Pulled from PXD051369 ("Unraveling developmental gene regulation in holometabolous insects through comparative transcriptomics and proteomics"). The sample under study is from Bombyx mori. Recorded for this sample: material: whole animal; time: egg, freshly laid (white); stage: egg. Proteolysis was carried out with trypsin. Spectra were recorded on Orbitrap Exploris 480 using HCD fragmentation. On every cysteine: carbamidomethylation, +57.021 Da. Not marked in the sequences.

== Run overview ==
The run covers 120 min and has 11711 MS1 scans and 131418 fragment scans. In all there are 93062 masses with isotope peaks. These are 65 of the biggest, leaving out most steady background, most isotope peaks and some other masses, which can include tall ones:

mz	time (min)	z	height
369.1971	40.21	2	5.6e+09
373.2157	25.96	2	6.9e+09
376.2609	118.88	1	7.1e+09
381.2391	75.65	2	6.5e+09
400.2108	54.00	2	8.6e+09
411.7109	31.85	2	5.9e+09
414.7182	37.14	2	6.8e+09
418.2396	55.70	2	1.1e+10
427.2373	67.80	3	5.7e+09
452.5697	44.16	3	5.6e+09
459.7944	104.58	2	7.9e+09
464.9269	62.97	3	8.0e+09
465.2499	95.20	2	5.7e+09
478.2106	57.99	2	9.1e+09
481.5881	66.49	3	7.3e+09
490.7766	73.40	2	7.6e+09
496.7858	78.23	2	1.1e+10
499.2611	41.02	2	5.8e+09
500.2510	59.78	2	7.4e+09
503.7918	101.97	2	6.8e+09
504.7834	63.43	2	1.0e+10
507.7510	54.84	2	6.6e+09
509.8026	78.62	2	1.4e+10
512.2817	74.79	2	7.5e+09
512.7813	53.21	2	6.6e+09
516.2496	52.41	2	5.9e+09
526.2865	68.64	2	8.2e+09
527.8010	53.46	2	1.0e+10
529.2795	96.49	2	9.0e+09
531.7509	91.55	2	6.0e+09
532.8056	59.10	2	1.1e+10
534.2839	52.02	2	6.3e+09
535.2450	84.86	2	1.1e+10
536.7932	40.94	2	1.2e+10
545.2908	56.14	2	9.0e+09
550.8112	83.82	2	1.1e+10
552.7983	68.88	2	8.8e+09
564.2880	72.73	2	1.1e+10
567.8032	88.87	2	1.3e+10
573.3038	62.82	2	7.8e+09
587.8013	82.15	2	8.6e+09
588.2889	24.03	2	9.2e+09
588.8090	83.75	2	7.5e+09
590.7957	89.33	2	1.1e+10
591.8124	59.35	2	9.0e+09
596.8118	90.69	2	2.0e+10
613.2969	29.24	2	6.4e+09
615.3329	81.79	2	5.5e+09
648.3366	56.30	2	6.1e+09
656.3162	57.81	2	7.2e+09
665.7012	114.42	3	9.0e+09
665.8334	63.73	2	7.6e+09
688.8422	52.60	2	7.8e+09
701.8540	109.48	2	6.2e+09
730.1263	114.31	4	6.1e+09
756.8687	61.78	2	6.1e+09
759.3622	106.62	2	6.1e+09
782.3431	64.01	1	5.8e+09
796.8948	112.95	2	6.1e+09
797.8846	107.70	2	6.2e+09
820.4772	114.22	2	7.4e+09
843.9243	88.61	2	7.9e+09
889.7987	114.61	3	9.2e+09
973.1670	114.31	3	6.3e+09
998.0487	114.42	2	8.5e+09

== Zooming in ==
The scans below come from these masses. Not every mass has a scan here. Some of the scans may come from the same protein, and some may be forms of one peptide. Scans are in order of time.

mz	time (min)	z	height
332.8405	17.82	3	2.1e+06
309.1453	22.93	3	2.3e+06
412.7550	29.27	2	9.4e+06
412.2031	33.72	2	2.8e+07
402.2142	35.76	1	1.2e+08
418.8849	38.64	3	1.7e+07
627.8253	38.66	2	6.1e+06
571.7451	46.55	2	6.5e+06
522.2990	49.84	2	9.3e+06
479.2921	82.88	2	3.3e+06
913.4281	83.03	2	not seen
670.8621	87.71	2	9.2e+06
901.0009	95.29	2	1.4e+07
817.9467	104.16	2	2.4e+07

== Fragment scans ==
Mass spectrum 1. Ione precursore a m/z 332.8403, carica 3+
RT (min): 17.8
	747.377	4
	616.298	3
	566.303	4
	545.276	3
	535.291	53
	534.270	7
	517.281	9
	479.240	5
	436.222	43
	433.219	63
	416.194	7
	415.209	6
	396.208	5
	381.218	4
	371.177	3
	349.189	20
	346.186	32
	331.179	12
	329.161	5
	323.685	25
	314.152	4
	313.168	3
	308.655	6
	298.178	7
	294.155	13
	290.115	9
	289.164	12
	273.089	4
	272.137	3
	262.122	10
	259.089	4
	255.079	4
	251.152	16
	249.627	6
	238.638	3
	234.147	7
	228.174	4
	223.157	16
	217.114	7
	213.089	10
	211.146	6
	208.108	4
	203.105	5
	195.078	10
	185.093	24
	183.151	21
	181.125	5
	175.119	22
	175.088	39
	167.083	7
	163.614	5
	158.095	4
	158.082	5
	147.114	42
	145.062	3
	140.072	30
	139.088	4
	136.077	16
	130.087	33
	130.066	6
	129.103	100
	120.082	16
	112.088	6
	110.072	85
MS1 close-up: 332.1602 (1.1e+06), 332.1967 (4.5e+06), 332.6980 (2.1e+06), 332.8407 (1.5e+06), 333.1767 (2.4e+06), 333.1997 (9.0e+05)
Candidate sequences:
1) HLNNHFSK	probable
Ions assigned: Imm-H at 110.072 | Imm-F at 120.082 | y1-H2O+ at 129.103 | y1-NH3+ at 130.087 | y1+ at 147.114 | a2+ at 223.157 | y2+ at 234.147 | b2+ at 251.152 | b5++ at 308.655 | y3+ at 381.218 | b4+ at 479.240 | b5+ at 616.298

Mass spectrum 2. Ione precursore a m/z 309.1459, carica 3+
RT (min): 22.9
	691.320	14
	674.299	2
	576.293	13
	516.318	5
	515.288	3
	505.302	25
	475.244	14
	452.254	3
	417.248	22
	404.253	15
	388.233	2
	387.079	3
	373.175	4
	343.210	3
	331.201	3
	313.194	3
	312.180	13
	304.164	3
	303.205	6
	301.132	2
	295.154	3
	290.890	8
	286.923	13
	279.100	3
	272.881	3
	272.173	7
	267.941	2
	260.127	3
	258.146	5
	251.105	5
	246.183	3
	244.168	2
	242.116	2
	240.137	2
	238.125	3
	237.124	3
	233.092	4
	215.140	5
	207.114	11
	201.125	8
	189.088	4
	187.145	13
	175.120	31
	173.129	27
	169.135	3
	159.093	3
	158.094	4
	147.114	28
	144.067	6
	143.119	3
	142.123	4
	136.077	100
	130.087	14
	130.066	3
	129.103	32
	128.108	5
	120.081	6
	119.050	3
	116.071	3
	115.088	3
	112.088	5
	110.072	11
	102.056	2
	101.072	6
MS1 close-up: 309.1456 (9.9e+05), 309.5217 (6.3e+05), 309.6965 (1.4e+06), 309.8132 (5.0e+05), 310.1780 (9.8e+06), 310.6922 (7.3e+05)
Candidate sequences:
1) AYDTYHR	confident
Ions assigned: Imm-H at 110.072 | Imm-R-NH3 at 112.088 | Imm-Y at 136.077 | y1-NH3+ at 158.094 | y1+ at 175.120 | a2+ at 207.114 | y3++ at 238.125 | y2-NH3+ at 295.154 | y2+ at 312.180 | y3+ at 475.244 | y4+ at 576.293 | y5-NH3+ at 674.299 | y5+ at 691.320

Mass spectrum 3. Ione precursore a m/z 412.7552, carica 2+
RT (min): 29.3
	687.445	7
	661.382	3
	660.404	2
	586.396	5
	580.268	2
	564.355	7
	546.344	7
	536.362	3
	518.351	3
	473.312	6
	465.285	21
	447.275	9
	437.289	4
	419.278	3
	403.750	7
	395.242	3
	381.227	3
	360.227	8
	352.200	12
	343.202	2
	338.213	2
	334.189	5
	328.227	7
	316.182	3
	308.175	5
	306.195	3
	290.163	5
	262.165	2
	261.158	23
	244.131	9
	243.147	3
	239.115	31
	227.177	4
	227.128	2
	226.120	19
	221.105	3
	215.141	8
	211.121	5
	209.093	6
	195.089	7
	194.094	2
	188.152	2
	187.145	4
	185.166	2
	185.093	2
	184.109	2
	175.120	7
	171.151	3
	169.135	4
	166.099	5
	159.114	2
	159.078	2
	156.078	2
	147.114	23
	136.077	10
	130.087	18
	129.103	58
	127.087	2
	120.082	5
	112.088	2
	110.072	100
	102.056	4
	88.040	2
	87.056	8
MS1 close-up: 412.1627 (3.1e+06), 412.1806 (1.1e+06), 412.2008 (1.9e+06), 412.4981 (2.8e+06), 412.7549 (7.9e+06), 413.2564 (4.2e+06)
Candidate sequences:
1) HTILVNK	probable
2) HTLIVNK	unlikely
Ions assigned, taking the likeliest candidate: Imm-N at 87.056 | Imm-H at 110.072 | y1-H2O+ at 129.103 | y1-NH3+ at 130.087 | y1+ at 147.114 | internal-TI-CO at 187.145 | a2+ at 211.121 | internal-TI at 215.141 | b2-H2O+ at 221.105 | internal-IL at 227.177 | b2+ at 239.115 | y2-H2O+ at 243.147 | y2-NH3+ at 244.131 | y2+ at 261.158 | internal-TIL at 328.227 | b3-H2O+ at 334.189 | y3-NH3+ at 343.202 | b3+ at 352.200 | y3+ at 360.227 | prec-H2O++ at 403.750 | a4+ at 437.289 | b4-H2O+ at 447.275 | b4+ at 465.285 | y4+ at 473.312 | a5+ at 536.362 | b5-H2O+ at 546.344 | b5+ at 564.355 | y5+ at 586.396 | y6+ at 687.445

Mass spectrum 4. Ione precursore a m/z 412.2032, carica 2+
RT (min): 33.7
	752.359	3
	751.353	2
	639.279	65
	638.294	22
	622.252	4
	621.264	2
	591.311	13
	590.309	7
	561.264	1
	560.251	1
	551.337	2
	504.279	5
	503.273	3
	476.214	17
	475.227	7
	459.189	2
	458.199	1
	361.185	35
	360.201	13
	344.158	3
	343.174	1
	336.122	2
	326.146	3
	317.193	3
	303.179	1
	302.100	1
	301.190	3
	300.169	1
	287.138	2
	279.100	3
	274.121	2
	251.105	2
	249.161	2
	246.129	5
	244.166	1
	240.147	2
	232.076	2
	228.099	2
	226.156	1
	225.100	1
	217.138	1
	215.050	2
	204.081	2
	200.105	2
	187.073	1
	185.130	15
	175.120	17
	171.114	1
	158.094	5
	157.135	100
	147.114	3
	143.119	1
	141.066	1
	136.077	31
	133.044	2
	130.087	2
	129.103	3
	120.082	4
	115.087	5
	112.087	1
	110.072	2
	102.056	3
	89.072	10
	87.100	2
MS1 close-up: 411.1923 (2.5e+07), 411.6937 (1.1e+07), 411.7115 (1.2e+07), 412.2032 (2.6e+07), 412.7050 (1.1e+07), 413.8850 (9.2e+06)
Candidate sequences: no confident match

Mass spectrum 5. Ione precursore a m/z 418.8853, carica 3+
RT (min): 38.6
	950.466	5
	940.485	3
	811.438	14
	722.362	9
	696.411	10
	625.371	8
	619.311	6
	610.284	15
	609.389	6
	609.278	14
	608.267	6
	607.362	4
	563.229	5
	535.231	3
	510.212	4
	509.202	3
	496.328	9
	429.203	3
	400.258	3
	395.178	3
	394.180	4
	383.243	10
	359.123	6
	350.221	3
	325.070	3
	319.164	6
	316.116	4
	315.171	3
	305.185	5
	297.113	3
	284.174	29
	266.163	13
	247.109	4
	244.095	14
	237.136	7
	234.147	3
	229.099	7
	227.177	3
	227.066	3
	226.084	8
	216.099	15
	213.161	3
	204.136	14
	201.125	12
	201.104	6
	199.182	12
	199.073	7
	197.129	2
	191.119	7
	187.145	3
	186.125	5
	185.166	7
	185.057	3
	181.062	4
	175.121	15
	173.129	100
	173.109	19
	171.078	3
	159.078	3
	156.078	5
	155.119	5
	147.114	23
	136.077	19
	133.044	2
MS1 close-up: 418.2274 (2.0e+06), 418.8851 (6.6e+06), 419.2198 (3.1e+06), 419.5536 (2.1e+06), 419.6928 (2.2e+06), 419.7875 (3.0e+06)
Candidate sequences:
1) TVNEDAELVHK	confident
Ions assigned: y1+ at 147.114 | a2+ at 173.129 | b2+ at 201.125 | y2-H2O+ at 266.163 | y2+ at 284.174 | b3+ at 315.171 | internal-EDA at 316.116 | internal-LVH at 350.221 | internal-NED at 359.123 | y3+ at 383.243 | internal-DAEL at 429.203 | y4+ at 496.328 | y5-H2O+ at 607.362 | y5+ at 625.371 | y6+ at 696.411 | y7+ at 811.438 | y8+ at 940.485

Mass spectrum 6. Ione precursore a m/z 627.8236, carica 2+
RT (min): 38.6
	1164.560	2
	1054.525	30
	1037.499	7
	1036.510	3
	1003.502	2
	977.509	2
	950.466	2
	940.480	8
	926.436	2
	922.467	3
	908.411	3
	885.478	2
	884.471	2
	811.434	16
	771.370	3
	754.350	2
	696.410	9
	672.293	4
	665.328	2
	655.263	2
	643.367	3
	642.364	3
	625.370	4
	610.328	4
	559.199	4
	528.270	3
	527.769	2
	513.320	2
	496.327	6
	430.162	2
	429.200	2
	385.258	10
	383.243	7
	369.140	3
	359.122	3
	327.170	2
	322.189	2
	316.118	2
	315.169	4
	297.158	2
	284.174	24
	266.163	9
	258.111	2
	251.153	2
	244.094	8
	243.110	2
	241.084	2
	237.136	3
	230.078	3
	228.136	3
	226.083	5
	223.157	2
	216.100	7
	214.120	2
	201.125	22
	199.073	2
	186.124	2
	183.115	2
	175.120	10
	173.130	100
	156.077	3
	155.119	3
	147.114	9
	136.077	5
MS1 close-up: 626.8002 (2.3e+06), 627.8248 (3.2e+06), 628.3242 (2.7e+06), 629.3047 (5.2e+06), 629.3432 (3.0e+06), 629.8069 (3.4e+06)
Same neutral mass as scan 5, in a different charge state and at about the same time. Shared peaks include that scan's y1+, y2+, y3+, y4+, y5+, y6+, y7+ and y8+.
Candidate sequences:
1) TVNEDAELVHK	confident
Ions assigned: y1+ at 147.114 | a2+ at 173.130 | b2-H2O+ at 183.115 | internal-VN-CO at 186.124 | b2+ at 201.125 | internal-VN at 214.120 | internal-NE-CO at 216.100 | internal-NE-H2O at 226.083 | internal-VH at 237.136 | internal-NE at 244.094 | y2-H2O+ at 266.163 | y2+ at 284.174 | b3-H2O+ at 297.158 | b3+ at 315.169 | internal-EDA at 316.118 | internal-NED at 359.122 | y3+ at 383.243 | internal-DAEL at 429.200 | internal-NEDA at 430.162 | y4+ at 496.327 | y9++ at 527.769 | y5+ at 625.370 | y6+ at 696.410 | y7+ at 811.434 | y8-H2O+ at 922.467 | y8+ at 940.480 | y9-H2O+ at 1036.510 | y9-NH3+ at 1037.499 | y9+ at 1054.525

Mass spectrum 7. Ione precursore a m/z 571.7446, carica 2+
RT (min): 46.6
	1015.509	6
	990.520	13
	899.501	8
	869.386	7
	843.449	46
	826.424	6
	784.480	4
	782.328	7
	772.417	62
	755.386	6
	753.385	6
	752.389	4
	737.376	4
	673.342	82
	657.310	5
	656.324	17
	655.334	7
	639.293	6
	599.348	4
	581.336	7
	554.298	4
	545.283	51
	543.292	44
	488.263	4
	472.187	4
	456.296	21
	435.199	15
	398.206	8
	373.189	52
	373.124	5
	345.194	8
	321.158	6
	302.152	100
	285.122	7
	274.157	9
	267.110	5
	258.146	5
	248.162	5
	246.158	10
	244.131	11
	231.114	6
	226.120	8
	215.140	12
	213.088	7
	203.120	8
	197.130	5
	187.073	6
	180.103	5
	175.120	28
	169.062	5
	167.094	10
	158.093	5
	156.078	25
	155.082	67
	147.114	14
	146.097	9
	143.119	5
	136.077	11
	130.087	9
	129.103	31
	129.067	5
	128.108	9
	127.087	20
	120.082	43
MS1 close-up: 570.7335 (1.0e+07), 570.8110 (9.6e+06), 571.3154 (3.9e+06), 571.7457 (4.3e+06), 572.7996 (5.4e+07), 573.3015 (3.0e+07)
Candidate sequences:
1) EGSPDCVLEH	probable
Ions assigned: y1+ at 156.078 | b2-H2O+ at 169.062 | b2+ at 187.073 | y2-H2O+ at 267.110 | y2+ at 285.122 | y3+ at 398.206 | y7++ at 435.199 | y5-H2O+ at 639.293 | y5+ at 657.310 | y7+ at 869.386

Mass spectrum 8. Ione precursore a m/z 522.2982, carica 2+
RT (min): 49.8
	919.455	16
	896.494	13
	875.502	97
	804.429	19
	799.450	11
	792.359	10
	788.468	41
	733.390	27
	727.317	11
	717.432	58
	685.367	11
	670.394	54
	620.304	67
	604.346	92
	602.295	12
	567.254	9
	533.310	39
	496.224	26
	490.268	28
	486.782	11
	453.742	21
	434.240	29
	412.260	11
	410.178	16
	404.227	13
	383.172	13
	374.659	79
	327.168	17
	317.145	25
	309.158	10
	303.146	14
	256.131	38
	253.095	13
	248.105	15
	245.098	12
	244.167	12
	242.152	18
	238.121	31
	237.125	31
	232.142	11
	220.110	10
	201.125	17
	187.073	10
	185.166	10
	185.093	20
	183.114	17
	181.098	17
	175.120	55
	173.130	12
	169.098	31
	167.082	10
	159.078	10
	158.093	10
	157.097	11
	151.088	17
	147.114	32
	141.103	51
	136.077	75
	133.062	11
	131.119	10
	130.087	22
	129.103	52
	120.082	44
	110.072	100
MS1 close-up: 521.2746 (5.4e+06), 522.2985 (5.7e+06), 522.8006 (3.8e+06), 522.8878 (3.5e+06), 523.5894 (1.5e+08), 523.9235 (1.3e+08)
Candidate sequences:
1) APSALAVSATR	confident
Ions assigned: a2+ at 141.103 | b2-H2O+ at 151.088 | y1-NH3+ at 158.093 | b2+ at 169.098 | y1+ at 175.120 | b3-H2O+ at 238.121 | b3+ at 256.131 | b4-H2O+ at 309.158 | b4+ at 327.168 | y4+ at 434.240 | y10++ at 486.782 | y5+ at 533.310 | y6+ at 604.346 | y7+ at 717.432 | y8+ at 788.468 | y9+ at 875.502

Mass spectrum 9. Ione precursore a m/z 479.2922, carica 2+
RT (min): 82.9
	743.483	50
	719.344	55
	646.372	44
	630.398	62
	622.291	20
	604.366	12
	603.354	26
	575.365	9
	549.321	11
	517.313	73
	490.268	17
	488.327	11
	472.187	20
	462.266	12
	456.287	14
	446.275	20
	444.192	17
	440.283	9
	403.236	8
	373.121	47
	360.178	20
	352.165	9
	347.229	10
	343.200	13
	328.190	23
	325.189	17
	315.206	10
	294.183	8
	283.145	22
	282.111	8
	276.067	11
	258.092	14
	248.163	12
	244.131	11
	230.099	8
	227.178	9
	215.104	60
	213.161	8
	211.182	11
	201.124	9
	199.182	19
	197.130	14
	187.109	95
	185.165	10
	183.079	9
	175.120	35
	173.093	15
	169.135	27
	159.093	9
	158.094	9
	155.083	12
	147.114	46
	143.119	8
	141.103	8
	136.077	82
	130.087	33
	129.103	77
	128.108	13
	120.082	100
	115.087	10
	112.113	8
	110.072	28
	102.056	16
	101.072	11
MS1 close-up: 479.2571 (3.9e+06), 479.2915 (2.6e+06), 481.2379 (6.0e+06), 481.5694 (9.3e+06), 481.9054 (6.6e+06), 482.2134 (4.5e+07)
Candidate sequences:
1) DVLLATGLR	confident
Ions assigned: y1-NH3+ at 158.094 | y1+ at 175.120 | a2+ at 187.109 | b2+ at 215.104 | b3+ at 328.190 | y4+ at 446.275 | y5+ at 517.313 | y6+ at 630.398 | y7+ at 743.483
Probable second peptide in the scan: DKVIFIPCDVTK, 3+, precursor 478.93. Ions: y1+ at 147.114 | b2+ at 244.131 | y2+ at 248.163 | b3+ at 343.200 | y3+ at 347.229 | b4+ at 456.287 | b5+ at 603.354 | y5+ at 622.291 | y6+ at 719.344

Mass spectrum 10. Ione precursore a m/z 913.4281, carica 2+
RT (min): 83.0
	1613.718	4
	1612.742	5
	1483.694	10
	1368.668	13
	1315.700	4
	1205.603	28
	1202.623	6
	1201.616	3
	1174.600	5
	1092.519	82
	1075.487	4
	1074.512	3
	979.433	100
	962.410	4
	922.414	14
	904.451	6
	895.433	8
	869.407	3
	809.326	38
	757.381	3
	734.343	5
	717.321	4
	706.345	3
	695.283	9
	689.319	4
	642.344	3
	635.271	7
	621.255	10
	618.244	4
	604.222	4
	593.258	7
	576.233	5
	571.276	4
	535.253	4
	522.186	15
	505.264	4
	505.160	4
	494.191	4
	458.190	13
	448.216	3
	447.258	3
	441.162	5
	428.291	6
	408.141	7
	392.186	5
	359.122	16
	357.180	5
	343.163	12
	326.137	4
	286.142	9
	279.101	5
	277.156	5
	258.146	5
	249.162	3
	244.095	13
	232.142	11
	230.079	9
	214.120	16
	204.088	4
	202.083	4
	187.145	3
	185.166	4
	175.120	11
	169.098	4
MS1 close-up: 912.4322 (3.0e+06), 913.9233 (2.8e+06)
Candidate sequences:
1) VNEDYILGINCSSEGR	confident
Ions assigned: y1+ at 175.120 | b2+ at 214.120 | y2+ at 232.142 | internal-NE at 244.095 | internal-YI-CO at 249.162 | internal-YI at 277.156 | internal-DY at 279.101 | b3-NH3+ at 326.137 | b3+ at 343.163 | internal-NED at 359.122 | internal-DYI at 392.186 | internal-EDY at 408.141 | b4-NH3+ at 441.162 | y4+ at 448.216 | b4+ at 458.190 | internal-NEDY at 522.186 | y5+ at 535.253 | a5+ at 593.258 | b5+ at 621.255 | y6+ at 695.283 | a6+ at 706.345 | b6-NH3+ at 717.321 | b6+ at 734.343 | y7+ at 809.326 | b8+ at 904.451 | y8+ at 922.414 | y9-NH3+ at 962.410 | y9+ at 979.433 | y10-H2O+ at 1074.512 | y10-NH3+ at 1075.487 | y10+ at 1092.519 | y11+ at 1205.603 | y12+ at 1368.668 | y13+ at 1483.694 | y14+ at 1612.742

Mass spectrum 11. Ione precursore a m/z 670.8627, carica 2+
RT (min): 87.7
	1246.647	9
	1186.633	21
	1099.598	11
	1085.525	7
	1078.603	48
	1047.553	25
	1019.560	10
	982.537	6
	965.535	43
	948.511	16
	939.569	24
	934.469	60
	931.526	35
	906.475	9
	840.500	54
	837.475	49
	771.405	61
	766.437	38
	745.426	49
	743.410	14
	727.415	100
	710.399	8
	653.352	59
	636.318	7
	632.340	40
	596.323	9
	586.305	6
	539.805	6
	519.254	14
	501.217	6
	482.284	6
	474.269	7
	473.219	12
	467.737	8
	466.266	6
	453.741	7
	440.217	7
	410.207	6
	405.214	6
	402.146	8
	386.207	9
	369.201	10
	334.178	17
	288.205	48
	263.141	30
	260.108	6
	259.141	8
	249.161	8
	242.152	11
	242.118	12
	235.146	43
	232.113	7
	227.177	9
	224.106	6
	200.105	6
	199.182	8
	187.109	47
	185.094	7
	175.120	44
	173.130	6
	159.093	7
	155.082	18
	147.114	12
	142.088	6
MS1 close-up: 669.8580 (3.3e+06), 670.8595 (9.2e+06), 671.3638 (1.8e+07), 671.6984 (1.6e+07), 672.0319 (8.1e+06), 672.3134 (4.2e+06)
Candidate sequences:
1) GPSCVLPINDIR	probable
Ions assigned: b2+ at 155.082 | y1+ at 175.120 | b3-H2O+ at 224.106 | b3+ at 242.118 | y2+ at 288.205 | y3-NH3+ at 386.207 | b4+ at 402.146 | internal-PIND at 440.217 | a5+ at 473.219 | b5+ at 501.217 | y6+ at 727.415 | y7+ at 840.500 | y8+ at 939.569 | y9+ at 1099.598 | y10+ at 1186.633

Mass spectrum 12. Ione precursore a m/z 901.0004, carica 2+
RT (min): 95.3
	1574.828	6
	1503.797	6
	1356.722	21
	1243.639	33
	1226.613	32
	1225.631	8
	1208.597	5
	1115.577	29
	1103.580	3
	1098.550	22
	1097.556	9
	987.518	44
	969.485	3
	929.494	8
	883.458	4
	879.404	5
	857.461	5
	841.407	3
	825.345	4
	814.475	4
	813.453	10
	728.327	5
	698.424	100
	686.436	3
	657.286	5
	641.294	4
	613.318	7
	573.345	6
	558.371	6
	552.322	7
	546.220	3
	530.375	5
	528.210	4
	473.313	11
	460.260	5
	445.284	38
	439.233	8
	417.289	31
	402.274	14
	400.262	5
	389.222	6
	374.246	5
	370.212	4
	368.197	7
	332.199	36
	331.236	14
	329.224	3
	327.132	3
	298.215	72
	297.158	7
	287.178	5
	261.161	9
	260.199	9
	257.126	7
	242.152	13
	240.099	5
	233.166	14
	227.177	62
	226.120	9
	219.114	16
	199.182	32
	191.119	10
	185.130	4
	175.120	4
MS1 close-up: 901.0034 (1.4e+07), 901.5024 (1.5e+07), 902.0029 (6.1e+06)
Candidate sequences:
1) ILAFIQQSSDPQAAALK	confident
Ions assigned: internal-LA at 185.130 | internal-AF-CO at 191.119 | a2+ at 199.182 | internal-AF at 219.114 | internal-PQ at 226.120 | b2+ at 227.177 | internal-FI-CO at 233.166 | internal-IQ at 242.152 | internal-QQ at 257.126 | y2+ at 260.199 | internal-FI at 261.161 | internal-PQA at 297.158 | b3+ at 298.215 | y3+ at 331.236 | internal-LAF at 332.199 | internal-PQAA at 368.197 | internal-IQQ at 370.212 | internal-FIQ at 389.222 | y4+ at 402.274 | a4+ at 417.289 | internal-PQAAA at 439.233 | b4+ at 445.284 | internal-AFIQ at 460.260 | y5+ at 473.313 | a5+ at 530.375 | internal-PQAAAL at 552.322 | b5+ at 558.371 | y12-H2O++ at 613.318 | y7+ at 698.424 | y8+ at 813.453 | y9-NH3+ at 883.458 | y10+ at 987.518 | y11-NH3+ at 1098.550 | b10+ at 1103.580 | y11+ at 1115.577 | y12-H2O+ at 1225.631 | y12-NH3+ at 1226.613 | y12+ at 1243.639 | y13+ at 1356.722 | y14+ at 1503.797 | y15+ at 1574.828

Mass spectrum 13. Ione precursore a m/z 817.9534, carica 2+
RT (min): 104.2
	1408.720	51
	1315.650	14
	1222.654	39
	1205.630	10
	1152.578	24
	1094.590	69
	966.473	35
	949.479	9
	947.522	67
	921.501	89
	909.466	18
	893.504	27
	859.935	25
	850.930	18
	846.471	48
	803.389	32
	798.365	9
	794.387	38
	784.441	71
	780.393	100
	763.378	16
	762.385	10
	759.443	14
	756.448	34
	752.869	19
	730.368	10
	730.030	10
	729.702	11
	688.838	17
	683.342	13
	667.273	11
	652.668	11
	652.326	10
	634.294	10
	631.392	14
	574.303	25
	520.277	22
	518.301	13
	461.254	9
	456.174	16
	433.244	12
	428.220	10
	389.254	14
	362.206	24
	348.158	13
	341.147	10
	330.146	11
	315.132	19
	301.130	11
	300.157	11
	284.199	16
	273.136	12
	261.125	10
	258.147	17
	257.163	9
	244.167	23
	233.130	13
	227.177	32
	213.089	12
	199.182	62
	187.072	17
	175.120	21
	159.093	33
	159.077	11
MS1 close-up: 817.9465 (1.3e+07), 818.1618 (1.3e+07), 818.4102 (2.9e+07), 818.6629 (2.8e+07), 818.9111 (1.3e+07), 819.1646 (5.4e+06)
Candidate sequences:
1) LLGEQFTSQLETLR	probable
Ions assigned: y1+ at 175.120 | a2+ at 199.182 | b2+ at 227.177 | b3+ at 284.199 | internal-LGE at 300.157 | internal-GEQ at 315.132 | y3+ at 389.254 | internal-LGEQ at 428.220 | y4+ at 518.301 | y6+ at 759.443 | y7+ at 846.471 | y8+ at 947.522 | y9+ at 1094.590 | y10-NH3+ at 1205.630 | y10+ at 1222.654 | y12+ at 1408.720

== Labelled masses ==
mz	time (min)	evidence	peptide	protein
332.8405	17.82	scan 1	HLNNHFSK	COIII
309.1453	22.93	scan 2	AYDTYHR	Protein-lysine N-trimethyltransferase SMYD5 (A0A8R1WE22)
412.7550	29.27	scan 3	HTILVNK	COIII
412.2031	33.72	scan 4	unknown	-
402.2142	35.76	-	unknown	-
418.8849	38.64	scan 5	TVNEDAELVHK	Protein-lysine N-trimethyltransferase SMYD5 (A0A8R1WE22)
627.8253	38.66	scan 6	TVNEDAELVHK	Protein-lysine N-trimethyltransferase SMYD5 (A0A8R1WE22)
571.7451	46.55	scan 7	EGSPDCVLEH	Uncharacterized protein (A0A8R2M8Z2)
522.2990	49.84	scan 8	APSALAVSATR	Class II aldolase/adducin N-terminal domain-containing protein (A0A8R2RAS1)
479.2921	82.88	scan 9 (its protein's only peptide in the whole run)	DVLLATGLR	Signal recognition particle 19 kDa protein (Q1HQ41) (rests on one peptide)
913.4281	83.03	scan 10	VNEDYILGINCSSEGR	Uncharacterized protein (A0A8R2M8Z2)
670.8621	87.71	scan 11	GPSCVLPINDIR	Class II aldolase/adducin N-terminal domain-containing protein (A0A8R2RAS1)
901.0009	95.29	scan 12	ILAFIQQSSDPQAAALK	Protein-lysine N-trimethyltransferase SMYD5 (A0A8R1WE22)
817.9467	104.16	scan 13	LLGEQFTSQLETLR	Protein-lysine N-trimethyltransferase SMYD5 (A0A8R1WE22)

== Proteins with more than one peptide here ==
- Scans 1 and 3: 2 peptides of Cytochrome c oxidase subunit 3 (COIII, A0A7T7IDL5). These scans cover residues 75-81 and 226-233 of its 265 residues.
- Scans 2, 5, 6, 12 and 13: 4 peptides of Protein-lysine N-trimethyltransferase SMYD5 (101736384, A0A8R1WE22). These scans cover residues 108-114, 152-168 and 176-200 of its 384 residues.
- Scans 7 and 10: 2 peptides of Uncharacterized protein (A0A8R2M8Z2). These scans cover residues 137-152 and 180-189 of its 189 residues.
- Scans 8 and 11: 2 peptides of Class II aldolase/adducin N-terminal domain-containing protein (A0A8R2RAS1). These scans cover residues 93-104 and 216-226 of its 1379 residues.